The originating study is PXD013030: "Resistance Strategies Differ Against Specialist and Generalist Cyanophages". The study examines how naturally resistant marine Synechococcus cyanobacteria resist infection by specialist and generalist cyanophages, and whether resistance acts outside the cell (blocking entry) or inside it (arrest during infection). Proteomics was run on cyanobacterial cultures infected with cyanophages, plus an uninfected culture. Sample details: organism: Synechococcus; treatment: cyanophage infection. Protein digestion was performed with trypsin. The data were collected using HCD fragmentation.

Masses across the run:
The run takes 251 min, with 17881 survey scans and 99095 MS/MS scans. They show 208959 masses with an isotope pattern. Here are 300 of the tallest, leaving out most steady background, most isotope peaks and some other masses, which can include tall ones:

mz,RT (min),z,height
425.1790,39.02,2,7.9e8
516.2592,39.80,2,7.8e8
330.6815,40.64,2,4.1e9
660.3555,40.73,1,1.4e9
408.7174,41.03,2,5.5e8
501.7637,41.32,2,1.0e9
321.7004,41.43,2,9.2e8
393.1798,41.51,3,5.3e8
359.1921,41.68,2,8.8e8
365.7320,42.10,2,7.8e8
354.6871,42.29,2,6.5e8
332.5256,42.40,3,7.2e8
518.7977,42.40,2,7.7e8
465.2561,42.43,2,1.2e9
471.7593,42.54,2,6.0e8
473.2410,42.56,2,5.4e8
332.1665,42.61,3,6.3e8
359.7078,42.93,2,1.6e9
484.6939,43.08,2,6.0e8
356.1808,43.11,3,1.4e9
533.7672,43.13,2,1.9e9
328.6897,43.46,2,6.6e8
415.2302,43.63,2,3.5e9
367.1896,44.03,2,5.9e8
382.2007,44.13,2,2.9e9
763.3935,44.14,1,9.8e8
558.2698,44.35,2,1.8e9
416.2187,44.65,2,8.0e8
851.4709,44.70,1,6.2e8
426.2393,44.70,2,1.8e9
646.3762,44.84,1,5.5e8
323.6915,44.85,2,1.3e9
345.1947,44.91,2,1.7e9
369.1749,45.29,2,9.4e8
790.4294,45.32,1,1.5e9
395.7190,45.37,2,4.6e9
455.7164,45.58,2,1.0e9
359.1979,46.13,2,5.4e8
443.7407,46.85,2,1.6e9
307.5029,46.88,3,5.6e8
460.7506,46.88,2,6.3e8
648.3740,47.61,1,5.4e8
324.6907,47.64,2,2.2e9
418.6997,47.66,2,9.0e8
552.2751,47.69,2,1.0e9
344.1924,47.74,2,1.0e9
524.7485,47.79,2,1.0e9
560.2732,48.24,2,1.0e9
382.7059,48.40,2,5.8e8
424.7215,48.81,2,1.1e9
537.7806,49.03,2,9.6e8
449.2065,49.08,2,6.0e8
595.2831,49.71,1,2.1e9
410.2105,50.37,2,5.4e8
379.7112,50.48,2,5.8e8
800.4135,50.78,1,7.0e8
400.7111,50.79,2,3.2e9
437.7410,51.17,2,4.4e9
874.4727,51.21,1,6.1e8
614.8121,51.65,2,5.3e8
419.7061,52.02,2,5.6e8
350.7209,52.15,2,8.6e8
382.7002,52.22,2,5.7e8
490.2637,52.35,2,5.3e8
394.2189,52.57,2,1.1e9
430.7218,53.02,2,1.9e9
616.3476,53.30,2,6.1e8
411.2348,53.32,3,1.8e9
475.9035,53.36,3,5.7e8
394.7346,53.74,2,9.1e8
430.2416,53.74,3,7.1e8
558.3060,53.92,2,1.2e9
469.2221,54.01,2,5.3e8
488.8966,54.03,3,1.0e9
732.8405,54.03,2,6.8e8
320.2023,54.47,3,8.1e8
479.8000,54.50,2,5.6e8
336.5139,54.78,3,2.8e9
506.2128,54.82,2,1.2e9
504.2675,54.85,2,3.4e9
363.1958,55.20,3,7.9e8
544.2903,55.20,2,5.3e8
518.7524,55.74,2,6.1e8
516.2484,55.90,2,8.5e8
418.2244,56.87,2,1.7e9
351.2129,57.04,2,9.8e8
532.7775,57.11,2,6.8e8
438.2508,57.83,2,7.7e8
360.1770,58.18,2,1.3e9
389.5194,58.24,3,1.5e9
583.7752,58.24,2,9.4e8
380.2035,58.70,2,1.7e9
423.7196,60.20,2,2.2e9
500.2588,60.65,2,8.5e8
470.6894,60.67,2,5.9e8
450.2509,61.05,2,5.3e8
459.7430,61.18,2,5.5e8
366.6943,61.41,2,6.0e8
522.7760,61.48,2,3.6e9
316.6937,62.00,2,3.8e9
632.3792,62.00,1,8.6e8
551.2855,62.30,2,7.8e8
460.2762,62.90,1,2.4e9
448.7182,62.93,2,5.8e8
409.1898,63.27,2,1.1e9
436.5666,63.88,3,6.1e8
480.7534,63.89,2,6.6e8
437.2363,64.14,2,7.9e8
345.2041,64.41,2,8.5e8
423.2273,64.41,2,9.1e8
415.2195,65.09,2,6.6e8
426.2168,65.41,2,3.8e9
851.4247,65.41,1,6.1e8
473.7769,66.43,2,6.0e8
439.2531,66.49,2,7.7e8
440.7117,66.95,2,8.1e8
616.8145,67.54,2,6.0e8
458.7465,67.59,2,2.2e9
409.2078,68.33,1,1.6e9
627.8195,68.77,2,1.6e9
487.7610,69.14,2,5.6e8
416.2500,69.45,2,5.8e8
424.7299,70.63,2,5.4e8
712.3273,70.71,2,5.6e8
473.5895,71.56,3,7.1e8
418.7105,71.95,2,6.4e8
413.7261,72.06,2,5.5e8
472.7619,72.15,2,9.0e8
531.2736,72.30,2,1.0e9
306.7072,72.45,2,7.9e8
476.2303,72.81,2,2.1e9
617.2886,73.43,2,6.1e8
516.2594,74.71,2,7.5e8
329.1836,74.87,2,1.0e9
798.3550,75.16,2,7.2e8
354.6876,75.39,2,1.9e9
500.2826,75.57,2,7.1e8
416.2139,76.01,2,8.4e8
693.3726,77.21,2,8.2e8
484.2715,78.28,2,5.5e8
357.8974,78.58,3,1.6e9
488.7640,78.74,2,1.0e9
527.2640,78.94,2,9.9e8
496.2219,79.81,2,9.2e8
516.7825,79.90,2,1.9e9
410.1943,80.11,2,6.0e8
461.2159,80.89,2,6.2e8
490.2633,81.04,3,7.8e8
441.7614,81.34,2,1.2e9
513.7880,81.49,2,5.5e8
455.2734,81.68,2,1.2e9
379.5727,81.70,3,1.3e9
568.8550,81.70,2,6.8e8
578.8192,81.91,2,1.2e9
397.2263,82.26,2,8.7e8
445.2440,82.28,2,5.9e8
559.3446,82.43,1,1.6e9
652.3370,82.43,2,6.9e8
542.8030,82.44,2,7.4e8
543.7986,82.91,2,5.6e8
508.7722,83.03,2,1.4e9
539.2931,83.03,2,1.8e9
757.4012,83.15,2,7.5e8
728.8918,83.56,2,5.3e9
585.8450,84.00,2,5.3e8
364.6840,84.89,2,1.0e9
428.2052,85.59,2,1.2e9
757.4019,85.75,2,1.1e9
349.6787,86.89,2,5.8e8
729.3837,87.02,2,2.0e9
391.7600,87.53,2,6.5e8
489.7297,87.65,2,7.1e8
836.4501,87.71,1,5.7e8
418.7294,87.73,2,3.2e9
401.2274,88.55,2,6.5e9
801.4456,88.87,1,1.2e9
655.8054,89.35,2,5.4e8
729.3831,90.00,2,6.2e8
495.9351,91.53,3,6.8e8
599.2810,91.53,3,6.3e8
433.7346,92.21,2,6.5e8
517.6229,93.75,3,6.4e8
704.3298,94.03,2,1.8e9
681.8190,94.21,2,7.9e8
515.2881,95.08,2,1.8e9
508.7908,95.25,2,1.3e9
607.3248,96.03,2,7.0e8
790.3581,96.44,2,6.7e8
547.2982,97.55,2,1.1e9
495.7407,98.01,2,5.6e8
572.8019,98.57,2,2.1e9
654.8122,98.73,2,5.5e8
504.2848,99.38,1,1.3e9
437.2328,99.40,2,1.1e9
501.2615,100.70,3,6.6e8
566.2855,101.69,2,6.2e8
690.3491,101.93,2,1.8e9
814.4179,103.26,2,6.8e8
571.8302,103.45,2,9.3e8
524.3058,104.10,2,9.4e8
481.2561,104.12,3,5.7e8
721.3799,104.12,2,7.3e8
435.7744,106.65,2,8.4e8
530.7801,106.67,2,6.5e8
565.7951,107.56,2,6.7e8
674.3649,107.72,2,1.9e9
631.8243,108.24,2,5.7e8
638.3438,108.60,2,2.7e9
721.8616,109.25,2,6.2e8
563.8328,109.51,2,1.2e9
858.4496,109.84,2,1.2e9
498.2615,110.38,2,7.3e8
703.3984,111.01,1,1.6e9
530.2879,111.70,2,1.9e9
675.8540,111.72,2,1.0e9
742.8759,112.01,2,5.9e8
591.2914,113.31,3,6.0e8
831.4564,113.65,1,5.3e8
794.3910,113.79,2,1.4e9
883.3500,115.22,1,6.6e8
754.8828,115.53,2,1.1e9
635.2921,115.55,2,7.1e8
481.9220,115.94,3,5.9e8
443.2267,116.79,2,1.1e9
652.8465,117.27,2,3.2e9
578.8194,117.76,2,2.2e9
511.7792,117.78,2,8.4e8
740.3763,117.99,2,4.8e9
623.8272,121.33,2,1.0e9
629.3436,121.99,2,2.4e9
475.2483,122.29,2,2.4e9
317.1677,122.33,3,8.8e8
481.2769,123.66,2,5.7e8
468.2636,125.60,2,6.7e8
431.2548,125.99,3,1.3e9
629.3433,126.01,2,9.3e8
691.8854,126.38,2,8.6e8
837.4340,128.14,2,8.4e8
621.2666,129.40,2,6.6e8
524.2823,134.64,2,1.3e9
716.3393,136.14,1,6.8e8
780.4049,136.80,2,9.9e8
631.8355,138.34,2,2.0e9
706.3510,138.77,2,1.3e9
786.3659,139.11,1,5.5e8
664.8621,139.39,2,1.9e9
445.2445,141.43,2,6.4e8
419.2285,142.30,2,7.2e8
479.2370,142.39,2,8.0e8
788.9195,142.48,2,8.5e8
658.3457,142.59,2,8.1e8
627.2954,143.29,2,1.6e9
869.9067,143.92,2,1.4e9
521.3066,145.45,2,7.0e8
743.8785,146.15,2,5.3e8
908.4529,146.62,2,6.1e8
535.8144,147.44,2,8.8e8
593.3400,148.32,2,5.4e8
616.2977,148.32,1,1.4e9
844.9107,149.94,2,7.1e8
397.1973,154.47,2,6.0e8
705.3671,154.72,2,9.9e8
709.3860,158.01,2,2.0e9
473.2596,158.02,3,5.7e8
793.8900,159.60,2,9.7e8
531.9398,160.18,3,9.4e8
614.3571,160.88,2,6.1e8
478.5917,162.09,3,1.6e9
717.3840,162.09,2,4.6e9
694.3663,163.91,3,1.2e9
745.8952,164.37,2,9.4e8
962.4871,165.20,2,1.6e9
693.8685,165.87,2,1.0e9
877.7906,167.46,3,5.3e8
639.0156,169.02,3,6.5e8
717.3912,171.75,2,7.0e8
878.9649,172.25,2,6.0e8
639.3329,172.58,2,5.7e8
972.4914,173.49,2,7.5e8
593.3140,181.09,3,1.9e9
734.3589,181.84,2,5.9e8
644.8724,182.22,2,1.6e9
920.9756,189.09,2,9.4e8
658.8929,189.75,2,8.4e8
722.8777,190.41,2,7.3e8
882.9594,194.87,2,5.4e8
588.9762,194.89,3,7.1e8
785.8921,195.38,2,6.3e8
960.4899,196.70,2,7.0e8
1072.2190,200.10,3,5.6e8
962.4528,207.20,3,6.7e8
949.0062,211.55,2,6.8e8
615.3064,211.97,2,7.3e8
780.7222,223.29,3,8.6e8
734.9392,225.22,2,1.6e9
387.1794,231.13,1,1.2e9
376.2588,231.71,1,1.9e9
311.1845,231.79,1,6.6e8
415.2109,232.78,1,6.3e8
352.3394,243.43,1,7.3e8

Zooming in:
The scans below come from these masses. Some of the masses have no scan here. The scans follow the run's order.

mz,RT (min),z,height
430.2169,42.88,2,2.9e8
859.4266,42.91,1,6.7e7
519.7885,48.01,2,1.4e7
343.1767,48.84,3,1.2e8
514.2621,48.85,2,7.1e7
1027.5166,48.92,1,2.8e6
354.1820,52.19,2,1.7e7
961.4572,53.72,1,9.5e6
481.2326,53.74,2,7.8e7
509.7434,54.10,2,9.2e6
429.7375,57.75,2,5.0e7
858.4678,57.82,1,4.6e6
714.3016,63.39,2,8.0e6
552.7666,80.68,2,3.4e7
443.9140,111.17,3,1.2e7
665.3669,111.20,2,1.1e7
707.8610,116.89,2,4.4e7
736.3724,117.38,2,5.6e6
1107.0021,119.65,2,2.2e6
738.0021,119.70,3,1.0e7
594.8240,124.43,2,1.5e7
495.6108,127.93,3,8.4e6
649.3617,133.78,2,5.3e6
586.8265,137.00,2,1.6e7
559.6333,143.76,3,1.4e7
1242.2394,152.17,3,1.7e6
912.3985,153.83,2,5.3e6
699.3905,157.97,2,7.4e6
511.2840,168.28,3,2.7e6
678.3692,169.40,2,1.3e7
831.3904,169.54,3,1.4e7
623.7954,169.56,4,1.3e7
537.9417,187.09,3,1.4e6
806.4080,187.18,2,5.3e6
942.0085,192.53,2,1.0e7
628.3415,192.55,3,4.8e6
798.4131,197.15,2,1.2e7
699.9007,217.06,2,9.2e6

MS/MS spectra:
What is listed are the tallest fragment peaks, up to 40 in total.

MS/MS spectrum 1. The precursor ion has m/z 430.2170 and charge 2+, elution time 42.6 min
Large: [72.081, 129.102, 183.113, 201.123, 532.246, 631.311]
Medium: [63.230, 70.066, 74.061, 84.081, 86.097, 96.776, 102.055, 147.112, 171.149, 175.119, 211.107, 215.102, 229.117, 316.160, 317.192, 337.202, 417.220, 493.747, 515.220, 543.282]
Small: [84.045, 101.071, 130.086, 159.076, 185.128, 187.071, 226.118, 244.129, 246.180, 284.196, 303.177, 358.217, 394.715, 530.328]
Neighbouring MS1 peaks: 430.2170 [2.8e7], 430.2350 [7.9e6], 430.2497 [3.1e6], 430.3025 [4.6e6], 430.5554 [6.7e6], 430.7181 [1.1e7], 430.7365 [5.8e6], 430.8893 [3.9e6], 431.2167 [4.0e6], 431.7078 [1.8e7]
First choice: EVVDNQR
ID confidence: highly likely, 95%
Close rivals: none found
Labelled peaks:
| m/z | ion |
|---|---|
| 72.08 | immonium V |
| 84.05 | immonium E-H2O |
| 101.07 | immonium Q |
| 102.06 | a1 |
| 175.12 | y1 |
| 201.12 | a2 |
| 211.11 | b2-H2O |
| 215.10 | int(VD) |
| 229.12 | b2 |
| 303.18 | y2 |
| 316.16 | y5(2+) |
| 417.22 | y3 |
| 515.22 | y4-NH3 |
| 532.25 | y4 |
| 631.31 | y5 |

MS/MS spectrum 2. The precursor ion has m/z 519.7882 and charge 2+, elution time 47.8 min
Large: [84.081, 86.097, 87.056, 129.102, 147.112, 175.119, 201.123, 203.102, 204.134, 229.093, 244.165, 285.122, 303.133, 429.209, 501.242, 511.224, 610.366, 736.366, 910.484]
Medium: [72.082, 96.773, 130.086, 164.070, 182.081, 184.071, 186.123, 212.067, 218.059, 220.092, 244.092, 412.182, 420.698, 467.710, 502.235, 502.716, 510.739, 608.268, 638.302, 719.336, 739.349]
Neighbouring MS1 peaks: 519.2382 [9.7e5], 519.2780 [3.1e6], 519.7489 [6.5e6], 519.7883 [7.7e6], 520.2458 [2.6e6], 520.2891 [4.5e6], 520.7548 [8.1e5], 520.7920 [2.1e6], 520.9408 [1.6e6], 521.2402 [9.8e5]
First choice: KGQDPIQPR
ID confidence: almost certain, 98%
Close rivals: none found
Labelled peaks:
| m/z | ion |
|---|---|
| 84.08 | immonium K-NH3 |
| 86.10 | immonium L/I |
| 175.12 | y1 |
| 186.12 | b2 |
| 412.18 | b4-NH3 |
| 429.21 | b4 |
| 610.37 | y5 |

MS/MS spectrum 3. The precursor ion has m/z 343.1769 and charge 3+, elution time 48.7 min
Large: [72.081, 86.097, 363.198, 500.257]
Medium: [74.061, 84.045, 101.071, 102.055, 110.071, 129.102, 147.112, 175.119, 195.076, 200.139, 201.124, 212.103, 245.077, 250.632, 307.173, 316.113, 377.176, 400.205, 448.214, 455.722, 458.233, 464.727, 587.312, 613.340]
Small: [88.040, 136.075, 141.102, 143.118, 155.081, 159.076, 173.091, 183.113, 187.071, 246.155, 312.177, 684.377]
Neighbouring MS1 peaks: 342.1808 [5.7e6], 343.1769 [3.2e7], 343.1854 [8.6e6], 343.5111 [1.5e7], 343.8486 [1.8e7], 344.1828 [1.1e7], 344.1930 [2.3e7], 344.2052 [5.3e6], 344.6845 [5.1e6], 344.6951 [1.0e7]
First choice: VEDALHSTR
ID confidence: almost certain, 99%
Close rivals: none found
Labelled peaks:
| m/z | ion |
|---|---|
| 72.08 | immonium V |
| 74.06 | immonium T |
| 84.05 | immonium E-H2O |
| 86.10 | immonium L/I |
| 88.04 | immonium D |
| 102.06 | immonium E |
| 110.07 | immonium H |
| 159.08 | int(DA-CO) |
| 175.12 | y1 |
| 187.07 | int(DA) |
| 201.12 | a2 |
| 245.08 | int(ED) |
| 250.63 | y4(2+) |
| 307.17 | y5(2+) |
| 316.11 | int(EDA) |
| 363.20 | y3 |
| 400.21 | y7(2+) |
| 455.72 | y8-H2O(2+) |
| 464.73 | y8(2+) |
| 500.26 | y4 |
| 613.34 | y5 |
| 684.38 | y6 |

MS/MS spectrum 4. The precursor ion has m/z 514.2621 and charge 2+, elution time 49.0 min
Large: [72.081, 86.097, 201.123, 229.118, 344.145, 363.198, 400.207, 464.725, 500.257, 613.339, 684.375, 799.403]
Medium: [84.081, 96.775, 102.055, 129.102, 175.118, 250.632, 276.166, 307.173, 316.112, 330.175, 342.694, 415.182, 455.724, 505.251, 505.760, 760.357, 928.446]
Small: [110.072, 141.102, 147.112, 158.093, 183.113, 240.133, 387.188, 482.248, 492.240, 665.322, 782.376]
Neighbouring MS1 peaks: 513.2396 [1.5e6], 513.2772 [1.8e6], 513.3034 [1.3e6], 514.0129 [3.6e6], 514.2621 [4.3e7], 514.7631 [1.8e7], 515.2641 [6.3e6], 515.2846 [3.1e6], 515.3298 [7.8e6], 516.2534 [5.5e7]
The same neutral mass as scan 3, in a different charge state and at about the same time. Shared peaks include scan 3's y3, y4, y4(2+), y5, y5(2+), y6, y7(2+) and y8(2+).
First choice: VEDALHSTR
ID confidence: almost certain, 99%
Close rivals: none found
Labelled peaks:
| m/z | ion |
|---|---|
| 72.08 | immonium V |
| 86.10 | immonium L/I |
| 102.06 | immonium E |
| 110.07 | immonium H |
| 158.09 | y1-NH3 |
| 175.12 | y1 |
| 201.12 | a2 |
| 229.12 | b2 |
| 250.63 | y4(2+) |
| 276.17 | y2 |
| 307.17 | y5(2+) |
| 316.11 | int(EDA) |
| 342.69 | y6(2+) |
| 344.15 | b3 |
| 363.20 | y3 |
| 387.19 | a4 |
| 400.21 | y7(2+) |
| 415.18 | b4 |
| 455.72 | y8-H2O(2+) |
| 464.73 | y8(2+) |
| 482.25 | y4-H2O |
| 500.26 | y4 |
| 505.25 | prec-H2O(2+) |
| 613.34 | y5 |
| 665.32 | b6 |
| 684.38 | y6 |
| 782.38 | y7-NH3 |
| 799.40 | y7 |
| 928.45 | y8 |

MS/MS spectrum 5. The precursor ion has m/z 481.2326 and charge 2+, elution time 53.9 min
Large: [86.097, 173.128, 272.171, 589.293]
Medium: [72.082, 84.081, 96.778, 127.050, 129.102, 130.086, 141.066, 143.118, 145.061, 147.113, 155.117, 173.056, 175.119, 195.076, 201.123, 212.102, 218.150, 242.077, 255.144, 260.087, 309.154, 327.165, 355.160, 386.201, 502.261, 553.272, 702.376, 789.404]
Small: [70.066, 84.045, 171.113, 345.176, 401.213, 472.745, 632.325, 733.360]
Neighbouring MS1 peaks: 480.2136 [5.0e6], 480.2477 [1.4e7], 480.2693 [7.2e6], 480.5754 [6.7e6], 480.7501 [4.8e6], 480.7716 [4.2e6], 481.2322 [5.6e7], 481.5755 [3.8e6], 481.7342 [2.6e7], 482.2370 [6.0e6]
First choice: GDSISTEPR
ID confidence: almost certain, 99%
Close rivals: none found
Labelled peaks:
| m/z | ion |
|---|---|
| 70.07 | immonium P |
| 84.05 | immonium E-H2O |
| 86.10 | immonium L/I |
| 145.06 | a2 |
| 173.06 | b2 |
| 173.13 | int(SI-CO) |
| 175.12 | y1 |
| 201.12 | int(SI) |
| 242.08 | b3-H2O |
| 255.14 | y2-NH3 |
| 260.09 | b3 |
| 272.17 | y2 |
| 355.16 | b4-H2O |
| 386.20 | y7-H2O(2+) |
| 401.21 | y3 |
| 502.26 | y4 |
| 589.29 | y5 |
| 702.38 | y6 |
| 789.40 | y7 |

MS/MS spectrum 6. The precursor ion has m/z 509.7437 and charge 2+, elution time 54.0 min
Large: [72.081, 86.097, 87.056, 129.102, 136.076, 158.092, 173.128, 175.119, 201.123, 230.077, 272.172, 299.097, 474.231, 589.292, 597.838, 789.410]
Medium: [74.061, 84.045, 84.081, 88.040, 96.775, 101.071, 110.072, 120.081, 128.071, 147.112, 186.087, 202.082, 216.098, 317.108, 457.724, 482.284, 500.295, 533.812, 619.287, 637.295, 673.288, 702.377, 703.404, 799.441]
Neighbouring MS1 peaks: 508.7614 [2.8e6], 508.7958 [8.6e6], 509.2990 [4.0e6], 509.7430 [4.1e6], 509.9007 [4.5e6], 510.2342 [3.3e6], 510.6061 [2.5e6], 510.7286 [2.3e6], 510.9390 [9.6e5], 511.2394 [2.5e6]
Compared with scan 5, the neutral mass is about 57.02 Da heavier. The peaks in common include scan 5's y1, y2, y5, y6 and y7. Shifted by that mass: scan 5's b2 to 230.08, b3 to 317.11.
First choice: (cam)-GDSISTEPR
ID confidence: more likely than not, 65%
Close rivals: GD(cam)SISTEPR (less likely, 10%)
Too few site-determining ions to place the modification firmly.
Labelled peaks (best match):
| m/z | ion |
|---|---|
| 74.06 | immonium T |
| 84.05 | immonium E-H2O |
| 86.10 | immonium L/I |
| 87.06 | a1 |
| 88.04 | immonium D |
| 158.09 | y1-NH3 |
| 173.13 | int(SI-CO) |
| 175.12 | y1 |
| 201.12 | int(SI) |
| 202.08 | a2 |
| 230.08 | b2 |
| 272.17 | y2 |
| 299.10 | b3-H2O |
| 317.11 | b3 |
| 589.29 | y5 |
| 702.38 | y6 |
| 789.41 | y7 |

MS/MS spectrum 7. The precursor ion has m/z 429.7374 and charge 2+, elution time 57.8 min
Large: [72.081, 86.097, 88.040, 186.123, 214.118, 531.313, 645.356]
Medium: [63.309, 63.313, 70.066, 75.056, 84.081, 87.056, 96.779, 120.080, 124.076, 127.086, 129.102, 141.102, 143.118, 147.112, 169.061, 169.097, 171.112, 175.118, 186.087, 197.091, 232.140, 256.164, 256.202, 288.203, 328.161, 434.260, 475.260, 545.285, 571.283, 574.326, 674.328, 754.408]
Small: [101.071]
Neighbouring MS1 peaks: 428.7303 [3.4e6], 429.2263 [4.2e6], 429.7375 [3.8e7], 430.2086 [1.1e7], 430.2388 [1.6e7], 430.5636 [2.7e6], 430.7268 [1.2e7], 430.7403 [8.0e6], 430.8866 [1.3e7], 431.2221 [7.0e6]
First choice: NVNPSSIK
ID confidence: highly likely, 95%
Close rivals: none found
Labelled peaks:
| m/z | ion |
|---|---|
| 70.07 | immonium P |
| 72.08 | immonium V |
| 84.08 | immonium K-NH3 |
| 86.10 | immonium L/I |
| 87.06 | a1 |
| 129.10 | y1-H2O |
| 147.11 | y1 |
| 186.12 | a2 |
| 197.09 | b2-NH3 |
| 214.12 | b2 |
| 328.16 | b3 |
| 434.26 | y4 |
| 531.31 | y5 |
| 645.36 | y6 |

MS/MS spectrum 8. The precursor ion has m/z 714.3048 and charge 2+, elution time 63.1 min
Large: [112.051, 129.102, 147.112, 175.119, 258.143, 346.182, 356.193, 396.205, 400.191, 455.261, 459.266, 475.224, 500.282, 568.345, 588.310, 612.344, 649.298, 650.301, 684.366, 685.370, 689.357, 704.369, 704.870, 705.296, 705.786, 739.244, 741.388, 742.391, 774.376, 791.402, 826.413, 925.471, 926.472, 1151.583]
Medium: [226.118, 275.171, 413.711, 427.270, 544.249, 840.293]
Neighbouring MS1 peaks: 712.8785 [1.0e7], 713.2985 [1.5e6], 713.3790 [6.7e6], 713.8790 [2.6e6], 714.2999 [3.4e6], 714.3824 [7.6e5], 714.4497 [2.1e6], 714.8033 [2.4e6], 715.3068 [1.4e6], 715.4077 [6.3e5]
First choice: (pyro)-QNDC(cam)THTIEGNR
ID confidence: almost certain, 99%
Close rivals: none found
Labelled peaks:
| m/z | ion |
|---|---|
| 175.12 | y1 |
| 346.18 | y3 |
| 413.71 | y7(2+) |
| 475.22 | y4 |
| 544.25 | y9(2+) |
| 588.31 | y5 |
| 689.36 | y6 |
| 705.30 | prec-H2O(2+) |
| 705.79 | prec-NH3(2+) |
| 739.24 | b6 |
| 826.41 | y7 |
| 840.29 | b7 |
Further peaks fit a co-eluting peptide: RQDLVEPSPQQK, charge 2, m/z 712.88; its peaks: y1 147.11, y2 275.17, b3 400.19, y4 500.28, b5 612.34, y6 684.37, b6 741.39, b8 925.47

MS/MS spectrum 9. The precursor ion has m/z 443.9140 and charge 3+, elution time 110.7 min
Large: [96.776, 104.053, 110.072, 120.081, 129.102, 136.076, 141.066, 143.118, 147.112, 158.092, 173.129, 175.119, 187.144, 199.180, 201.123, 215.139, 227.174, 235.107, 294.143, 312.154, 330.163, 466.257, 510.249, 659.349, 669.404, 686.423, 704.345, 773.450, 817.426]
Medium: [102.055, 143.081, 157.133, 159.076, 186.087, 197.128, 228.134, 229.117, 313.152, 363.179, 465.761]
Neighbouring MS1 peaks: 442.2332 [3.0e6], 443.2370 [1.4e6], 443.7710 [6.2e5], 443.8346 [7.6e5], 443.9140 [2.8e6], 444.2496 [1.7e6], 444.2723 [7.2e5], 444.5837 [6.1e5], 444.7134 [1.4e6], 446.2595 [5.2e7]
First choice: NATLLITHYQR
ID confidence: almost certain, 99%
Close rivals: none found
Labelled peaks:
| m/z | ion |
|---|---|
| 110.07 | immonium H |
| 136.08 | immonium Y |
| 158.09 | a2 |
| 175.12 | y1 |
| 186.09 | b2 |
| 465.76 | y7(2+) |
| 704.35 | y5 |
| 817.43 | y6 |

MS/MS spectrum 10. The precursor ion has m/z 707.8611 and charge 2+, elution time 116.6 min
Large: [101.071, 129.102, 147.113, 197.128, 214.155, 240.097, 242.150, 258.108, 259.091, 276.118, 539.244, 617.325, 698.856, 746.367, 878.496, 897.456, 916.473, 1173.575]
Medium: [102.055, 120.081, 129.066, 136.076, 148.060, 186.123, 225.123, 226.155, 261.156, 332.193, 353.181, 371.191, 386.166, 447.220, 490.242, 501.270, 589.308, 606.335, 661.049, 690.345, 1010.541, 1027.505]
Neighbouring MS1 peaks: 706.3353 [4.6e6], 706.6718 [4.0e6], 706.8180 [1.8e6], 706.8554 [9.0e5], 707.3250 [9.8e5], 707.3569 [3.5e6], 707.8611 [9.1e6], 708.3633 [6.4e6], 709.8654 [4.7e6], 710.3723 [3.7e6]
First choice: QIEQGLEGLDANK
ID confidence: almost certain, 99%
Close rivals: none found
Labelled peaks:
| m/z | ion |
|---|---|
| 101.07 | a1 |
| 102.06 | immonium E |
| 129.10 | y1-H2O |
| 147.11 | y1 |
| 214.16 | a2 |
| 225.12 | b2-NH3 |
| 240.10 | int(EQ-H2O) |
| 242.15 | b2 |
| 258.11 | int(EQ) |
| 261.16 | y2 |
| 332.19 | y3 |
| 353.18 | b3-H2O |
| 371.19 | b3 |
| 447.22 | y4 |
| 539.24 | b5-NH3 |
| 617.33 | y6 |
| 698.86 | prec-H2O(2+) |
| 746.37 | y7 |
| 916.47 | y9 |
| 1027.51 | y10-NH3 |
| 1173.58 | y11 |

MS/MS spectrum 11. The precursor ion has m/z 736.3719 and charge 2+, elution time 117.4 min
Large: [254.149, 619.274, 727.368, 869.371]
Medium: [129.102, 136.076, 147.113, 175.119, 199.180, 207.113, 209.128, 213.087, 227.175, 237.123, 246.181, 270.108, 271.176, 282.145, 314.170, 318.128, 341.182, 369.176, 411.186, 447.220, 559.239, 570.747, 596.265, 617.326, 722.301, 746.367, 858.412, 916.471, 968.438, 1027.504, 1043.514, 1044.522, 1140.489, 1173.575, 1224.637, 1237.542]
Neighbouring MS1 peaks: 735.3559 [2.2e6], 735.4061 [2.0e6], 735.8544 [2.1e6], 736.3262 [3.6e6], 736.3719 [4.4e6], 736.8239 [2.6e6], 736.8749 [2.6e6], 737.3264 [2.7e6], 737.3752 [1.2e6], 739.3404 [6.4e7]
First choice: (cam)-QIEQGLEGLDANK
ID confidence: about even, 40%
Close rivals: none found
Labelled peaks:
| m/z | ion |
|---|---|
| 129.10 | y1-H2O |
| 147.11 | y1 |
| 271.18 | a2 |
| 282.15 | b2-NH3 |
| 411.19 | b3-NH3 |
| 447.22 | y4 |
| 596.27 | b5-NH3 |
| 617.33 | y6 |
| 727.37 | prec-H2O(2+) |
| 746.37 | y7 |
| 916.47 | y9 |
| 1027.50 | y10-NH3 |
| 1044.52 | y10 |
| 1173.58 | y11 |

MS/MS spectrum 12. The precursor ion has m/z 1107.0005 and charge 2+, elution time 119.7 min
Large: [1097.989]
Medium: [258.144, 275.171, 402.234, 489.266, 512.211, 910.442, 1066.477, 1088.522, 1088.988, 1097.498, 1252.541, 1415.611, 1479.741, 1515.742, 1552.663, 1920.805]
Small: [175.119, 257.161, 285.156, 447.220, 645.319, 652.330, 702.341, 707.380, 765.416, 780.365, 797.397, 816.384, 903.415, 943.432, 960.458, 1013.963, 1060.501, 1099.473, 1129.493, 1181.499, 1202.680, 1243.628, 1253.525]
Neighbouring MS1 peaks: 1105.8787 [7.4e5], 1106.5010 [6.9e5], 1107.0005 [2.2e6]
First choice: QGPYTLHYADYSGGGPTGDQK isolated at M+1
ID confidence: almost certain, 99%
Close rivals: none found
Labelled peaks:
| m/z | ion |
|---|---|
| 257.16 | y2-H2O |
| 258.14 | y2-NH3 |
| 275.17 | y2 |
| 447.22 | y4 |
| 645.32 | y6 |
| 702.34 | y7 |
| 780.37 | b7-NH3 |
| 797.40 | b7 |
| 816.38 | y9 |
| 903.42 | y10 |
| 943.43 | b8-NH3 |
| 960.46 | b8 |
| 1013.96 | y19(2+) |
| 1066.48 | y11 |
| 1097.50 | prec-H2O(2+) |
| 1097.99 | prec-NH3(2+) |
| 1129.49 | b10-NH3 |
| 1181.50 | y12 |
| 1252.54 | y13 |
| 1415.61 | y14 |
| 1552.66 | y15 |
| 1920.81 | b19-NH3 |

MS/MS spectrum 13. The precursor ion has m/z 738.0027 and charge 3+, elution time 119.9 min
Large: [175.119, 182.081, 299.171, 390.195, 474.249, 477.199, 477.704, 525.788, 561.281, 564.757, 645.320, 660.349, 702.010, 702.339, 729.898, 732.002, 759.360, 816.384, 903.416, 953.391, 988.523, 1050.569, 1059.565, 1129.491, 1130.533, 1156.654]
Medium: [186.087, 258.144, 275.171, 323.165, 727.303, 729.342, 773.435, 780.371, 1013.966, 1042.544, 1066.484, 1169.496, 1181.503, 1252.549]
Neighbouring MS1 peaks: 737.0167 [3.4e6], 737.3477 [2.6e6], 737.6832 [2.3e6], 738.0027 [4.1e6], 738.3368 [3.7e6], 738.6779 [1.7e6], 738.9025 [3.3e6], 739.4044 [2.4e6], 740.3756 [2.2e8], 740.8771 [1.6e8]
First choice: QGPYTLHYADYSGGGPTGDQK
ID confidence: almost certain, 99%
Close rivals: none found
Labelled peaks:
| m/z | ion |
|---|---|
| 186.09 | b2 |
| 258.14 | y2-NH3 |
| 275.17 | y2 |
| 323.17 | y6(2+) |
| 390.20 | y3 |
| 564.76 | b10-H2O(2+) |
| 645.32 | y6 |
| 702.34 | y7 |
| 732.00 | prec-H2O(3+) |
| 759.36 | y8 |
| 780.37 | b7-NH3 |
| 816.38 | y9 |
| 903.42 | y10 |
| 1013.97 | y19(2+) |
| 1066.48 | y11 |
| 1129.49 | b10-NH3 |
| 1181.50 | y12 |
| 1252.55 | y13 |

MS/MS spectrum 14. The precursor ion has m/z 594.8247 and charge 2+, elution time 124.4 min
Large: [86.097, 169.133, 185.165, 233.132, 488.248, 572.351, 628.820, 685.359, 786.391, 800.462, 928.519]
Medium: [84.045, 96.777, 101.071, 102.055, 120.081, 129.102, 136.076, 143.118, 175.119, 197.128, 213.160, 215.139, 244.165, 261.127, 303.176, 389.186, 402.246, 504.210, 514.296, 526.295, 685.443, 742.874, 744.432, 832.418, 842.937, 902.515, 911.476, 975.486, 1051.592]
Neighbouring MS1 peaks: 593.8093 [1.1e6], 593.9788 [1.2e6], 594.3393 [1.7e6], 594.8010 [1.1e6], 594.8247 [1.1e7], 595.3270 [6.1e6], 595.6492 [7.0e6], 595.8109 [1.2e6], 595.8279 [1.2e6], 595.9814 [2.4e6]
First choice: M(ox)IQDIGLVGAR
ID confidence: almost certain, 99%
Close rivals: none found
Labelled peaks:
| m/z | ion |
|---|---|
| 84.05 | immonium Q-NH3 |
| 86.10 | immonium L/I |
| 101.07 | immonium Q |
| 175.12 | y1 |
| 185.17 | int(LV-CO) |
| 197.13 | b2-CH4SO |
| 213.16 | int(LV) |
| 233.13 | a2 |
| 261.13 | b2 |
| 303.18 | y3 |
| 389.19 | b3 |
| 402.25 | y4 |
| 504.21 | b4 |
| 572.35 | y6 |
| 800.46 | y8 |
| 928.52 | y9 |

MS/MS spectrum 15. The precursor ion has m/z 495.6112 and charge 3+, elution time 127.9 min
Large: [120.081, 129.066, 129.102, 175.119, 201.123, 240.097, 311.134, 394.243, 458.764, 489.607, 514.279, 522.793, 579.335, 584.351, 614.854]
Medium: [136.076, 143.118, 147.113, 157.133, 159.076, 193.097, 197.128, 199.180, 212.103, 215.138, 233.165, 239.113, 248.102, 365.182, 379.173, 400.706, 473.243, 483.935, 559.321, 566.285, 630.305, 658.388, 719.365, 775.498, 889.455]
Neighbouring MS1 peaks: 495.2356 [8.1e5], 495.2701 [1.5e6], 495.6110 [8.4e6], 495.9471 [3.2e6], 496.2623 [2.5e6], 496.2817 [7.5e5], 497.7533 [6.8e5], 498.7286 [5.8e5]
First choice: QQALQELETIRR
ID confidence: almost certain, 99%
Close rivals: none found
Labelled peaks:
| m/z | ion |
|---|---|
| 175.12 | y1 |
| 197.13 | int(TI-H2O) |
| 215.14 | int(TI) |
| 239.11 | b2-H2O |
| 240.10 | b2-NH3 |
| 311.13 | b3-NH3 |
| 394.24 | y6(2+) |
| 458.76 | y7(2+) |
| 489.61 | prec-H2O(3+) |
| 514.28 | y8-NH3(2+) |
| 522.79 | y8(2+) |
| 579.34 | y9(2+) |
| 614.85 | y10(2+) |

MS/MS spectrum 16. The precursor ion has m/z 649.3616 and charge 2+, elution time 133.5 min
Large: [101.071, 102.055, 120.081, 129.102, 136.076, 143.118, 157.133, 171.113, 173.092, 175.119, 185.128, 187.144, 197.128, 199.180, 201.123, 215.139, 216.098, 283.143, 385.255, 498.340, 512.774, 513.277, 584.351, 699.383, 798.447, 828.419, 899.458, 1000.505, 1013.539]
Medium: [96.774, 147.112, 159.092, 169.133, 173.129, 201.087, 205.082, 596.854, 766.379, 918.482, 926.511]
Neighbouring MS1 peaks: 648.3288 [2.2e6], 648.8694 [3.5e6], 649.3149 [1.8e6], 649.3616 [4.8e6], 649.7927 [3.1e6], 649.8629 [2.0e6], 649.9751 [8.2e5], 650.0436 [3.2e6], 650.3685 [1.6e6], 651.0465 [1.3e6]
First choice: IGISQGQDLPLR isolated at M+1
ID confidence: more likely than not, 75%
Close rivals: none found
Labelled peaks:
| m/z | ion |
|---|---|
| 101.07 | immonium Q |
| 143.12 | a2 |
| 171.11 | b2 |
| 175.12 | y1 |
| 385.26 | y3 |
| 498.34 | y4 |
| 798.45 | y7 |
| 926.51 | y8 |
| 1013.54 | y9 |

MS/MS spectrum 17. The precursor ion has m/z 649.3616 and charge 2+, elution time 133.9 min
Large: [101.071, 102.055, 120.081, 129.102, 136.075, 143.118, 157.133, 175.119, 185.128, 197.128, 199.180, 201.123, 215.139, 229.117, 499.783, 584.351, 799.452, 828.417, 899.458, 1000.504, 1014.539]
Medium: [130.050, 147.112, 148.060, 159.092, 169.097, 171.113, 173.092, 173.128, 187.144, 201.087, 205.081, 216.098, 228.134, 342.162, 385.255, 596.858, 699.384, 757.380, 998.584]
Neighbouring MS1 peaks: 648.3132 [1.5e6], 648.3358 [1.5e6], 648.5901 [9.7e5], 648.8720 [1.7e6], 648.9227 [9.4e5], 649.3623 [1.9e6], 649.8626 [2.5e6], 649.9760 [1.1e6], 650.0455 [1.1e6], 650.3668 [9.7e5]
First choice: IGISQ(deam)GQDLPLR
ID confidence: less likely, 20%
Close rivals: IGISQGQ(deam)DLPLR (less likely, 10%)
Too few site-determining ions to place the modification firmly.
Labelled peaks (best match):
| m/z | ion |
|---|---|
| 101.07 | immonium Q |
| 143.12 | a2 |
| 171.11 | b2 |
| 175.12 | y1 |
| 385.26 | y3 |
| 1014.54 | y9 |

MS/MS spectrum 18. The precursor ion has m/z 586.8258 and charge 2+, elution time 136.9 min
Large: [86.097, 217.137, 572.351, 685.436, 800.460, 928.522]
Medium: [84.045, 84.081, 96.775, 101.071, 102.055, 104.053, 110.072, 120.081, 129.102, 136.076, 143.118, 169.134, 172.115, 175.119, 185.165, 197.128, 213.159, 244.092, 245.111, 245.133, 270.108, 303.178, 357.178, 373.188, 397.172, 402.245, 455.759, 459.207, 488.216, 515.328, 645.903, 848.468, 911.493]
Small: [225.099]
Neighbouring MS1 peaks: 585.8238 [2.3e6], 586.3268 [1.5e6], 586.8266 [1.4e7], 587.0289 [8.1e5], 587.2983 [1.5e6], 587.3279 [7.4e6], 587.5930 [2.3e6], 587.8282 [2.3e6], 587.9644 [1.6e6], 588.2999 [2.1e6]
Against scan 14, the neutral mass is about 16.00 Da lighter. The peaks in common include that scan's y1, y3, y4, y6, y8 and y9. Moved by the same mass: scan 14's b2 to 245.13, b3 to 373.19, b4 to 488.22.
First choice: MIQDIGLVGAR
ID confidence: almost certain, 99%
Close rivals: none found
Labelled peaks:
| m/z | ion |
|---|---|
| 84.05 | immonium Q-NH3 |
| 86.10 | immonium L/I |
| 101.07 | immonium Q |
| 104.05 | immonium M |
| 175.12 | y1 |
| 185.17 | int(LV-CO) |
| 213.16 | int(LV) |
| 217.14 | a2 |
| 244.09 | int(QD) |
| 245.13 | b2 |
| 303.18 | y3 |
| 357.18 | int(IQD) |
| 373.19 | b3 |
| 402.25 | y4 |
| 455.76 | y9-H2O(2+) |
| 488.22 | b4 |
| 515.33 | y5 |
| 572.35 | y6 |
| 685.44 | y7 |
| 800.46 | y8 |
| 911.49 | y9-NH3 |
| 928.52 | y9 |

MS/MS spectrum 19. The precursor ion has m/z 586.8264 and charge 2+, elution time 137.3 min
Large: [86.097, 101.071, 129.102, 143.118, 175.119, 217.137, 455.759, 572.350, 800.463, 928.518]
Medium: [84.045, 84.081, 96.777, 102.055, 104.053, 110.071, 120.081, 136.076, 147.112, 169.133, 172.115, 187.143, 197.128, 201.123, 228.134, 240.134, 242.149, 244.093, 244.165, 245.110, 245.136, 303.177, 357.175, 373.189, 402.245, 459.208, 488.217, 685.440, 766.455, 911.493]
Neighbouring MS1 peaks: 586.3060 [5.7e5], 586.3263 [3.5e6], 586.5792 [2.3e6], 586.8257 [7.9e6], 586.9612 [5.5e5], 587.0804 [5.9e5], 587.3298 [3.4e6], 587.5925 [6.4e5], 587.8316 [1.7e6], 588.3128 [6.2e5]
Same precursor as scan 18 and at about the same time. The peaks in common include scan 18's b4, y1, y3, y4, y6, y7, y8 and y9.
First choice: MIQDIGLVGAR
ID confidence: almost certain, 99%
Close rivals: none found
Labelled peaks:
| m/z | ion |
|---|---|
| 84.05 | immonium Q-NH3 |
| 86.10 | immonium L/I |
| 101.07 | immonium Q |
| 104.05 | immonium M |
| 175.12 | y1 |
| 217.14 | a2 |
| 228.13 | int(VGA) |
| 242.15 | int(IQ) |
| 244.09 | int(QD) |
| 303.18 | y3 |
| 357.18 | int(IQD) |
| 373.19 | b3 |
| 402.25 | y4 |
| 455.76 | y9-H2O(2+) |
| 488.22 | b4 |
| 572.35 | y6 |
| 685.44 | y7 |
| 800.46 | y8 |
| 911.49 | y9-NH3 |
| 928.52 | y9 |

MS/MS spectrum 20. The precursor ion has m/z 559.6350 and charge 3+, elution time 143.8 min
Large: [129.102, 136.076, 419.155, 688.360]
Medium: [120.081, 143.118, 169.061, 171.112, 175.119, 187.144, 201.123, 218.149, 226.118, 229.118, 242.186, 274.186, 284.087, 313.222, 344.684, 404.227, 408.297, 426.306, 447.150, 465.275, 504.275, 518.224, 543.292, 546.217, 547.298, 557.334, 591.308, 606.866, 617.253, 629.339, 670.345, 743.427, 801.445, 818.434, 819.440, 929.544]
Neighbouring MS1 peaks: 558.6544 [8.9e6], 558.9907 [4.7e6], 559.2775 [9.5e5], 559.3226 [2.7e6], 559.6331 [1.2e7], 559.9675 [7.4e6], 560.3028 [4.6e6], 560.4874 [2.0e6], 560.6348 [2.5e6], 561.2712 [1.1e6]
First choice: EGDYVALKLPSTEVR
ID confidence: almost certain, 99%
Close rivals: none found
Labelled peaks:
| m/z | ion |
|---|---|
| 136.08 | immonium Y |
| 143.12 | int(VA-CO) |
| 169.06 | b2-H2O |
| 171.11 | int(VA) |
| 175.12 | y1 |
| 201.12 | int(EV-CO) |
| 229.12 | int(EV) |
| 242.19 | int(LK) |
| 274.19 | y2 |
| 284.09 | b3-H2O |
| 313.22 | int(ALK) |
| 344.68 | y6(2+) |
| 426.31 | int(ALKL) |
| 447.15 | b4-H2O |
| 465.28 | y8(2+) |
| 504.28 | y4 |
| 546.22 | b5-H2O |
| 557.33 | y10(2+) |
| 591.31 | y5 |
| 606.87 | y11(2+) |
| 617.25 | b6-H2O |
| 670.35 | y6-H2O |
| 688.36 | y6 |
| 801.45 | y7 |
| 929.54 | y8 |

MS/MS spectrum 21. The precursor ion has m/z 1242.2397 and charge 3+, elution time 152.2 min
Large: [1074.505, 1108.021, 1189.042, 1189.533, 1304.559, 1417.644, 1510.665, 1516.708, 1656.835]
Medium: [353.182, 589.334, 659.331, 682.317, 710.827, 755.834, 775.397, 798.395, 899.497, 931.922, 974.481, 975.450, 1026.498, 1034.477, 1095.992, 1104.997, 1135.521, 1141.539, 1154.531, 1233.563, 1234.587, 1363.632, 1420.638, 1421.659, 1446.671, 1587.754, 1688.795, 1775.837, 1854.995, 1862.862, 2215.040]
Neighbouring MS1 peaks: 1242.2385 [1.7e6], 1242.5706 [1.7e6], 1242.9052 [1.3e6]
First choice: M(ox)QNLRPDYTVEM(diox)PPAASSTAVLDDPSDADLEATR
ID confidence: less likely, 35%
Close rivals: none found
Labelled peaks:
| m/z | ion |
|---|---|
| 589.33 | y5 |
| 659.33 | b5 |
| 682.32 | b11(2+) |
| 775.40 | y7 |
| 931.92 | b16(2+) |
| 975.45 | b17(2+) |
| 1034.48 | b8 |
| 1074.51 | y10 |
| 1095.99 | b20-H2O(2+) |
| 1105.00 | b20(2+) |
| 1135.52 | b9 |
| 1154.53 | b21(2+) |
| 1189.53 | y11 |
| 1234.59 | b10 |
| 1304.56 | y12 |
| 1363.63 | b11 |
| 1417.64 | y13 |
| 1516.71 | y14 |
| 1587.75 | y15 |
| 1688.80 | y16 |
| 1775.84 | y17 |
| 1862.86 | b16 |

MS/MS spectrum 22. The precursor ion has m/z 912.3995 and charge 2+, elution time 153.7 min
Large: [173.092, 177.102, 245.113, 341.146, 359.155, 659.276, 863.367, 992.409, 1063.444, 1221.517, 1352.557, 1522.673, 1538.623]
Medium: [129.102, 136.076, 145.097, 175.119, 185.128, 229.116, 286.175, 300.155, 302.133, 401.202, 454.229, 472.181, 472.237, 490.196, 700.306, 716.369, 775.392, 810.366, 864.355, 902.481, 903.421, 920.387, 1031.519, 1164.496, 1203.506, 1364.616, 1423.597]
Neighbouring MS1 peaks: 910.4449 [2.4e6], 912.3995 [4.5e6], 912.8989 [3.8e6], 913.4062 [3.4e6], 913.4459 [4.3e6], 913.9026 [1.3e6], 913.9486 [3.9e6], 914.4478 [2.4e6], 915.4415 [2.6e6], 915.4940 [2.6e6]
First choice: TAIDAMGTAEGFHGYGPE
ID confidence: almost certain, 99%
Close rivals: none found
Labelled peaks:
| m/z | ion |
|---|---|
| 136.08 | immonium Y |
| 145.10 | a2 |
| 173.09 | b2 |
| 185.13 | int(AI) |
| 229.12 | int(ID) |
| 245.11 | y2 |
| 286.18 | b3 |
| 300.16 | int(AID) |
| 302.13 | y3 |
| 359.16 | int(GTAE) |
| 401.20 | b4 |
| 454.23 | b5-H2O |
| 472.24 | b5 |
| 659.28 | y6 |
| 863.37 | y8 |
| 992.41 | y9 |
| 1063.44 | y10 |
| 1164.50 | y11 |
| 1203.51 | y12-H2O |
| 1221.52 | y12 |
| 1352.56 | y13 |
| 1423.60 | y14 |
| 1522.67 | b15 |
| 1538.62 | y15 |

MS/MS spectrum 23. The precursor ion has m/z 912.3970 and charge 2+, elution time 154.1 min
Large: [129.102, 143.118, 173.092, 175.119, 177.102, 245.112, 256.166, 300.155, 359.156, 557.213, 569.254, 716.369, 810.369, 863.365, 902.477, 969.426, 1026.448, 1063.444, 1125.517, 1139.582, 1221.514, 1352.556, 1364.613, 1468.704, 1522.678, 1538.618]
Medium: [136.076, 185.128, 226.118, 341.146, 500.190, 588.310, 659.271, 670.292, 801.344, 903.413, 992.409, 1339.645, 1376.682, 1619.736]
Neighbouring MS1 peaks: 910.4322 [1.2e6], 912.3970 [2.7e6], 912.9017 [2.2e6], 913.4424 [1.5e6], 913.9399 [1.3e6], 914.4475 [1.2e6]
Same precursor as scan 22 and at about the same time. Shared peaks include that scan's y2, y6, y8, y9, y10, y12, y13 and y15.
First choice: TAIDAMGTAEGFHGYGPE
ID confidence: almost certain, 98%
Close rivals: none found
Labelled peaks:
| m/z | ion |
|---|---|
| 136.08 | immonium Y |
| 173.09 | b2 |
| 245.11 | y2 |
| 300.16 | int(AID) |
| 359.16 | int(GTAE) |
| 659.27 | y6 |
| 863.37 | y8 |
| 992.41 | y9 |
| 1063.44 | y10 |
| 1221.51 | y12 |
| 1352.56 | y13 |
| 1538.62 | y15 |

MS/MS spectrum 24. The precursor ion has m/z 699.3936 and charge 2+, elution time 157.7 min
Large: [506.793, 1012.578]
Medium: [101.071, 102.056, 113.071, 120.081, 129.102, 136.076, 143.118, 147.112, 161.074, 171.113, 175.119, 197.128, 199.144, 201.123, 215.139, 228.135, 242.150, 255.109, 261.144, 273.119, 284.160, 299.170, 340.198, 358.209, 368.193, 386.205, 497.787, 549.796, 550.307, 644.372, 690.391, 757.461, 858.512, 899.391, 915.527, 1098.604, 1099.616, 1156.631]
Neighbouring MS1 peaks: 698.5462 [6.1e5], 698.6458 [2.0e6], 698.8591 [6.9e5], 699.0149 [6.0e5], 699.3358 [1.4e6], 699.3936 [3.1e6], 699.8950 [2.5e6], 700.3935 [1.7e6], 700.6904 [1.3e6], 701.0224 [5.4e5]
First choice: AGIGSPGTLQEVLR
ID confidence: almost certain, 99%
Close rivals: none found
Labelled peaks:
| m/z | ion |
|---|---|
| 101.07 | a2 |
| 102.06 | immonium E |
| 143.12 | int(GI-CO) |
| 171.11 | int(GI) |
| 175.12 | y1 |
| 197.13 | int(TL-H2O) |
| 215.14 | int(TL) |
| 228.14 | int(GIG) |
| 242.15 | b3 |
| 299.17 | b4 |
| 358.21 | a5 |
| 368.19 | b5-H2O |
| 386.21 | b5 |
| 497.79 | y9-H2O(2+) |
| 506.79 | y9(2+) |
| 550.31 | y10(2+) |
| 644.37 | y5 |
| 690.39 | prec-H2O(2+) |
| 757.46 | y6 |
| 858.51 | y7 |
| 915.53 | y8 |
| 1012.58 | y9 |
| 1099.62 | y10 |
| 1156.63 | y11 |

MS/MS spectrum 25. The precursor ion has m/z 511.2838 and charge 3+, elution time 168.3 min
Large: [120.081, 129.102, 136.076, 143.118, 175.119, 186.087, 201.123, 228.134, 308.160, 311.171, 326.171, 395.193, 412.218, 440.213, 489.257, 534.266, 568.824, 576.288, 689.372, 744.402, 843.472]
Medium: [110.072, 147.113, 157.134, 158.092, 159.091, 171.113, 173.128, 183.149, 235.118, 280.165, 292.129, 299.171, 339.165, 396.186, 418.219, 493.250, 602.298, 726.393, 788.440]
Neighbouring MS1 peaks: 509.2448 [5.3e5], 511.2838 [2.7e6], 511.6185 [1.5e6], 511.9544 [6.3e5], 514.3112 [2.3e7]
First choice: HPAVEPLVLSAWGR
ID confidence: almost certain, 99%
Close rivals: none found
Labelled peaks:
| m/z | ion |
|---|---|
| 110.07 | immonium H |
| 158.09 | y1-NH3 |
| 159.09 | immonium W |
| 175.12 | y1 |
| 235.12 | b2 |
| 308.16 | int(VEP-H2O) |
| 326.17 | int(VEP) |
| 418.22 | y3 |
| 489.26 | y4 |
| 534.27 | b5 |
| 576.29 | y5 |
| 689.37 | y6 |
| 726.39 | b7-H2O |
| 744.40 | b7 |
| 788.44 | y7 |
| 843.47 | b8 |

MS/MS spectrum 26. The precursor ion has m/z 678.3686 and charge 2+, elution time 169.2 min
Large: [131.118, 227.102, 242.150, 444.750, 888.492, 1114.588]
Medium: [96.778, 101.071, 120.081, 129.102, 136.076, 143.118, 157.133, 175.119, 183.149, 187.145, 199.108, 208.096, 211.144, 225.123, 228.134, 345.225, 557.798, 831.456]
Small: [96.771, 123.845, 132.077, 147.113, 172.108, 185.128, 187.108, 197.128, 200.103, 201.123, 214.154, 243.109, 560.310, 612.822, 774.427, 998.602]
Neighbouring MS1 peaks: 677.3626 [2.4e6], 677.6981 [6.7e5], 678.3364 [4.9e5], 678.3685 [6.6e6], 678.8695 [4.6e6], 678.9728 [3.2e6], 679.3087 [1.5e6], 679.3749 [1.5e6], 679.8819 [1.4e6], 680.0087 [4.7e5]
First choice: IQPEPGFLEGLR
ID confidence: more likely than not, 65%
Close rivals: none found
Labelled peaks:
| m/z | ion |
|---|---|
| 101.07 | immonium Q |
| 120.08 | immonium F |
| 175.12 | y1 |
| 199.11 | int(PE-CO) |
| 214.15 | a2 |
| 225.12 | b2-NH3 |
| 227.10 | int(PE) |
| 242.15 | b2 |
| 345.23 | y3 |
| 444.75 | y8(2+) |
| 557.80 | y10(2+) |
| 612.82 | y11-H2O(2+) |
| 888.49 | y8 |
| 1114.59 | y10 |

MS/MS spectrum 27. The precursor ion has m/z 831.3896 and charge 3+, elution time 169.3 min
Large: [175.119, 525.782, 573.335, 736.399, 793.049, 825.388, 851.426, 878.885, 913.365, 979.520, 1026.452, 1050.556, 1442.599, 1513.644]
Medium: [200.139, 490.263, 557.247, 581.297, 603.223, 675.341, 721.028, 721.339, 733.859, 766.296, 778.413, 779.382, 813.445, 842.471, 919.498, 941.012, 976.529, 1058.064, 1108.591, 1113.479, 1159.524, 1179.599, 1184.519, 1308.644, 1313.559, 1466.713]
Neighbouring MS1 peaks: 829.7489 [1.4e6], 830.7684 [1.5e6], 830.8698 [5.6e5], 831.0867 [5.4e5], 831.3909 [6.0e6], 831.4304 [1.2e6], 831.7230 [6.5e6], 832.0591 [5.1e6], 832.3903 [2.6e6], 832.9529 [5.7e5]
First choice: DTDRDYFLSAEEAKDYGLIDR
ID confidence: almost certain, 99%
Close rivals: none found
Labelled peaks:
| m/z | ion |
|---|---|
| 175.12 | y1 |
| 200.14 | int(AK) |
| 490.26 | y8(2+) |
| 525.78 | y9(2+) |
| 557.25 | b9(2+) |
| 573.34 | y5 |
| 581.30 | y10-H2O(2+) |
| 733.86 | y13(2+) |
| 736.40 | y6 |
| 766.30 | b6 |
| 793.05 | y20(3+) |
| 825.39 | prec-H2O(3+) |
| 851.43 | y7 |
| 878.89 | b15(2+) |
| 913.37 | b7 |
| 979.52 | y8 |
| 1026.45 | b8 |
| 1050.56 | y9 |
| 1113.48 | b9 |
| 1159.52 | b20(2+) |
| 1179.60 | y10 |
| 1184.52 | b10 |
| 1308.64 | y11 |
| 1313.56 | b11 |
| 1442.60 | b12 |
| 1466.71 | y13 |
| 1513.64 | b13 |

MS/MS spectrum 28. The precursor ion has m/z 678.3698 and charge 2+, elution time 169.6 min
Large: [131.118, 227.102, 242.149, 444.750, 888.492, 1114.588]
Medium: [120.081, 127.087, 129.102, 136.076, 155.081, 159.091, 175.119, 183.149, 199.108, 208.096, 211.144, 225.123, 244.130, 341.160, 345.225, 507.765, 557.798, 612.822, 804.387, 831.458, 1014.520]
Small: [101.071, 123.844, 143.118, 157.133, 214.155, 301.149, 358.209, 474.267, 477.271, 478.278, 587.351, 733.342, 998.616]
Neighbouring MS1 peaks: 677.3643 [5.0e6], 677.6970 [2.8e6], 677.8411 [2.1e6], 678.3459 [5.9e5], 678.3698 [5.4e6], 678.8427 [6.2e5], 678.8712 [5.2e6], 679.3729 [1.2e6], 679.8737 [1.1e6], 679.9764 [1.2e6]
First choice: IQPEPGFLEGLR
ID confidence: almost certain, 99%
Close rivals: none found
Labelled peaks:
| m/z | ion |
|---|---|
| 101.07 | immonium Q |
| 120.08 | immonium F |
| 127.09 | int(PG-CO) |
| 155.08 | int(PG) |
| 175.12 | y1 |
| 199.11 | int(PE-CO) |
| 214.16 | a2 |
| 225.12 | b2-NH3 |
| 227.10 | int(PE) |
| 242.15 | b2 |
| 345.23 | y3 |
| 444.75 | y8(2+) |
| 474.27 | y4 |
| 557.80 | y10(2+) |
| 587.35 | y5 |
| 612.82 | y11-H2O(2+) |
| 888.49 | y8 |
| 1114.59 | y10 |

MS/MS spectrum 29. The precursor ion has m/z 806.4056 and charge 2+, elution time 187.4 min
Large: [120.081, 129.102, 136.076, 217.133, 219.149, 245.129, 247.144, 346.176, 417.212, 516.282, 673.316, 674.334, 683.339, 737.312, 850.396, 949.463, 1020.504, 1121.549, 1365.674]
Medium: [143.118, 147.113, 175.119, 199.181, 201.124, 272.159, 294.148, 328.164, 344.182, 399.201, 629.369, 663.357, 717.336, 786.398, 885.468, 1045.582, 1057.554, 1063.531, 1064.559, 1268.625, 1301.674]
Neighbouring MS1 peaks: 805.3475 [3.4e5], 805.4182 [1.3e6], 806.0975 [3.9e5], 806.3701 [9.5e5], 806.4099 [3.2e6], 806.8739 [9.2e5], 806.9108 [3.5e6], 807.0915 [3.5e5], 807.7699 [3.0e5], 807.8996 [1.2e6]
First choice: VFPFTAVIGQEEM(ox)K
ID confidence: almost certain, 99%
Close rivals: none found
Labelled peaks:
| m/z | ion |
|---|---|
| 120.08 | immonium F |
| 129.10 | y1-H2O |
| 147.11 | y1 |
| 217.13 | int(FP-CO) |
| 219.15 | a2 |
| 245.13 | int(FP) |
| 247.14 | b2 |
| 272.16 | int(TAV) |
| 294.15 | y2 |
| 328.16 | int(PFT-H2O) |
| 346.18 | int(PFT) |
| 417.21 | int(PFTA) |
| 516.28 | int(PFTAV) |
| 629.37 | int(PFTAVI) |
| 673.32 | y6-CH4SO |
| 674.33 | y12-H2O(2+) |
| 683.34 | y12(2+) |
| 737.31 | y6 |
| 786.40 | y7-CH4SO |
| 850.40 | y7 |
| 885.47 | y8-CH4SO |
| 949.46 | y8 |
| 1020.50 | y9 |
| 1057.55 | y10-CH4SO |
| 1121.55 | y10 |
| 1268.63 | y11 |
| 1301.67 | y12-CH4SO |
| 1365.67 | y12 |

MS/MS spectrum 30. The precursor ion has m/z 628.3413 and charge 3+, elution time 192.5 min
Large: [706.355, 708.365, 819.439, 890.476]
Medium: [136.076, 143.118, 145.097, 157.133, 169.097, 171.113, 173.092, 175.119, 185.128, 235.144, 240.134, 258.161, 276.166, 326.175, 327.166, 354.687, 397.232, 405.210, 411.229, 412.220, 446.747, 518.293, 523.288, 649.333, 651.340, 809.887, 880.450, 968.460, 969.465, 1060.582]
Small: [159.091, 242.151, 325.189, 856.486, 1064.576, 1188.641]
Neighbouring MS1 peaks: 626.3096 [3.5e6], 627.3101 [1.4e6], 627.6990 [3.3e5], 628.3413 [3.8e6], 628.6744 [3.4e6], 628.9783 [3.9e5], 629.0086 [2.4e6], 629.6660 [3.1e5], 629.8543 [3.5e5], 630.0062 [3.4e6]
First choice: TAPAASPVQGIALGMIETR
ID confidence: almost certain, 99%
Close rivals: none found
Labelled peaks:
| m/z | ion |
|---|---|
| 143.12 | int(GI-CO) |
| 145.10 | a2 |
| 157.13 | int(IA-CO) |
| 169.10 | int(AP) |
| 171.11 | int(GI) |
| 173.09 | b2 |
| 175.12 | y1 |
| 185.13 | int(IA) |
| 240.13 | int(APA) |
| 242.15 | a3 |
| 276.17 | y2 |
| 325.19 | int(PVQ) |
| 327.17 | int(PAAS) |
| 405.21 | y3 |
| 412.22 | b5 |
| 518.29 | y4 |
| 523.29 | int(PAASPV) |
| 649.33 | y5 |
| 706.36 | y6 |
| 819.44 | y7 |
| 880.45 | b10 |
| 890.48 | y8 |
| 1060.58 | y10 |
| 1064.58 | b12 |
| 1188.64 | y11 |

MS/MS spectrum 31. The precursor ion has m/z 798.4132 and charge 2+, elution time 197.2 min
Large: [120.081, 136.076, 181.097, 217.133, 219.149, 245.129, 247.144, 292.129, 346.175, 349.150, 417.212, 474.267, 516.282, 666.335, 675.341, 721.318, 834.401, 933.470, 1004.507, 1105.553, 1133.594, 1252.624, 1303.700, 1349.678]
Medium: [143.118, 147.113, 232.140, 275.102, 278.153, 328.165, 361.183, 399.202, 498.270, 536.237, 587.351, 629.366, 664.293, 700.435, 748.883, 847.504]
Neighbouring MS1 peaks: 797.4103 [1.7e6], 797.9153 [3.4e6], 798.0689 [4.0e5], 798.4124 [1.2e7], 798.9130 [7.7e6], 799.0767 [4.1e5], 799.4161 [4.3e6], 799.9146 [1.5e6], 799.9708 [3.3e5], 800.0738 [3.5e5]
Against scan 29, the neutral mass is about 15.98 Da lighter. The peaks in common include that scan's b2 and y1. Moved by the same mass: scan 29's y6 to 721.32, y7 to 834.40, y8 to 933.47, y9 to 1004.51, y10 to 1105.55.
First choice: VFPFTAVIGQEEMK
ID confidence: almost certain, 99%
Close rivals: none found
Labelled peaks:
| m/z | ion |
|---|---|
| 120.08 | immonium F |
| 147.11 | y1 |
| 217.13 | int(FP-CO) |
| 219.15 | a2 |
| 245.13 | int(FP) |
| 247.14 | b2 |
| 278.15 | y2 |
| 328.17 | int(PFT-H2O) |
| 346.18 | int(PFT) |
| 417.21 | int(PFTA) |
| 516.28 | int(PFTAV) |
| 536.24 | y4 |
| 629.37 | int(PFTAVI) |
| 664.29 | y5 |
| 666.34 | y12-H2O(2+) |
| 675.34 | y12(2+) |
| 721.32 | y6 |
| 748.88 | y13(2+) |
| 834.40 | y7 |
| 933.47 | y8 |
| 1004.51 | y9 |
| 1105.55 | y10 |
| 1252.62 | y11 |
| 1349.68 | y12 |
Further peaks fit a co-eluting peptide: YQGLGNDFLILEGR, charge 2, m/z 797.91; its peaks: y2 232.14, b2 292.13, b3 349.15, y3 361.18, y4 474.27, y5 587.35, y6 700.44, y7 847.50, y10 1133.59, y12 1303.70

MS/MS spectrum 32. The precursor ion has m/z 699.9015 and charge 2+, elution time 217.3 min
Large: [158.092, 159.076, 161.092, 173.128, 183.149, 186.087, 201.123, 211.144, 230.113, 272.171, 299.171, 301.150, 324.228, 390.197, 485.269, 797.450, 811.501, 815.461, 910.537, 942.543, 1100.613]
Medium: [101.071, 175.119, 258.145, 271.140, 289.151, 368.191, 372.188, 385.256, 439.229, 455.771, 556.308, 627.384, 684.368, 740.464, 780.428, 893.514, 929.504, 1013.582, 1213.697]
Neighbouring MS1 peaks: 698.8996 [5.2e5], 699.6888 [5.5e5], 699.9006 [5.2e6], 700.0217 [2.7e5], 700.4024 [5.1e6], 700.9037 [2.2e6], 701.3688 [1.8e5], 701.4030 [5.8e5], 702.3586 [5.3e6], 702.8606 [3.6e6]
First choice: SAVNLAQILVTQAA
ID confidence: almost certain, 99%
Close rivals: none found
Labelled peaks:
| m/z | ion |
|---|---|
| 101.07 | immonium Q |
| 159.08 | b2 |
| 161.09 | y2 |
| 258.15 | b3 |
| 271.14 | y3-H2O |
| 289.15 | y3 |
| 299.17 | int(NLA) |
| 301.15 | int(TQA) |
| 372.19 | b4 |
| 390.20 | y4 |
| 485.27 | b5 |
| 556.31 | b6 |
| 684.37 | b7 |
| 780.43 | b8-NH3 |
| 797.45 | b8 |
| 893.51 | b9-NH3 |
| 910.54 | b9 |

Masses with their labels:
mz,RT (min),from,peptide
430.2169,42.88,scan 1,EVVDNQR
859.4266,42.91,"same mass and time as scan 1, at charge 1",EVVDNQR
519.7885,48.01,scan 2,KGQDPIQPR
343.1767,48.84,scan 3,VEDALHSTR
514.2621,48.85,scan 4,VEDALHSTR
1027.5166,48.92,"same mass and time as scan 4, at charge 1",VEDALHSTR
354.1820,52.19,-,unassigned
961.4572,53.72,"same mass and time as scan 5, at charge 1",GDSISTEPR
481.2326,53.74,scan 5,GDSISTEPR
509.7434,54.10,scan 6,(cam)-GDSISTEPR (uncertain)
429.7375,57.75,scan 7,NVNPSSIK
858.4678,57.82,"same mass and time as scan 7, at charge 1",NVNPSSIK
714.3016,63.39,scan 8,(pyro)-QNDC(cam)THTIEGNR
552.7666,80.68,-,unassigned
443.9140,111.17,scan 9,NATLLITHYQR
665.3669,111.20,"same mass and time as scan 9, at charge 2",NATLLITHYQR
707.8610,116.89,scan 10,QIEQGLEGLDANK
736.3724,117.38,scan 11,(cam)-QIEQGLEGLDANK (only a guess)
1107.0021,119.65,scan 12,QGPYTLHYADYSGGGPTGDQK isolated at M+1
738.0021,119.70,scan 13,QGPYTLHYADYSGGGPTGDQK
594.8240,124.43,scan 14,M(ox)IQDIGLVGAR
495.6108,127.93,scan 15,QQALQELETIRR
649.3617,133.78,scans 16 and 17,IGISQGQDLPLR isolated at M+1 (uncertain)
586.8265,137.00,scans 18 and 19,MIQDIGLVGAR
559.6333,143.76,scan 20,EGDYVALKLPSTEVR
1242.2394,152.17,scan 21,M(ox)QNLRPDYTVEM(diox)PPAASSTAVLDDPSDADLEATR (only a guess)
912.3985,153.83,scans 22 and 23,TAIDAMGTAEGFHGYGPE
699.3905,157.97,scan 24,AGIGSPGTLQEVLR
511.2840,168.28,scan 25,HPAVEPLVLSAWGR
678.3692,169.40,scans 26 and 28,IQPEPGFLEGLR
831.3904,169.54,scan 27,DTDRDYFLSAEEAKDYGLIDR
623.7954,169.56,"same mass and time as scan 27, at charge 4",DTDRDYFLSAEEAKDYGLIDR
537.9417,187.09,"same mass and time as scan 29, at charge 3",VFPFTAVIGQEEM(ox)K
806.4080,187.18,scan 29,VFPFTAVIGQEEM(ox)K
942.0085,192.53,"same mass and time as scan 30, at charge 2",TAPAASPVQGIALGMIETR
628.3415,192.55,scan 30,TAPAASPVQGIALGMIETR
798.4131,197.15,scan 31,VFPFTAVIGQEEMK
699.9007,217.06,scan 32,SAVNLAQILVTQAA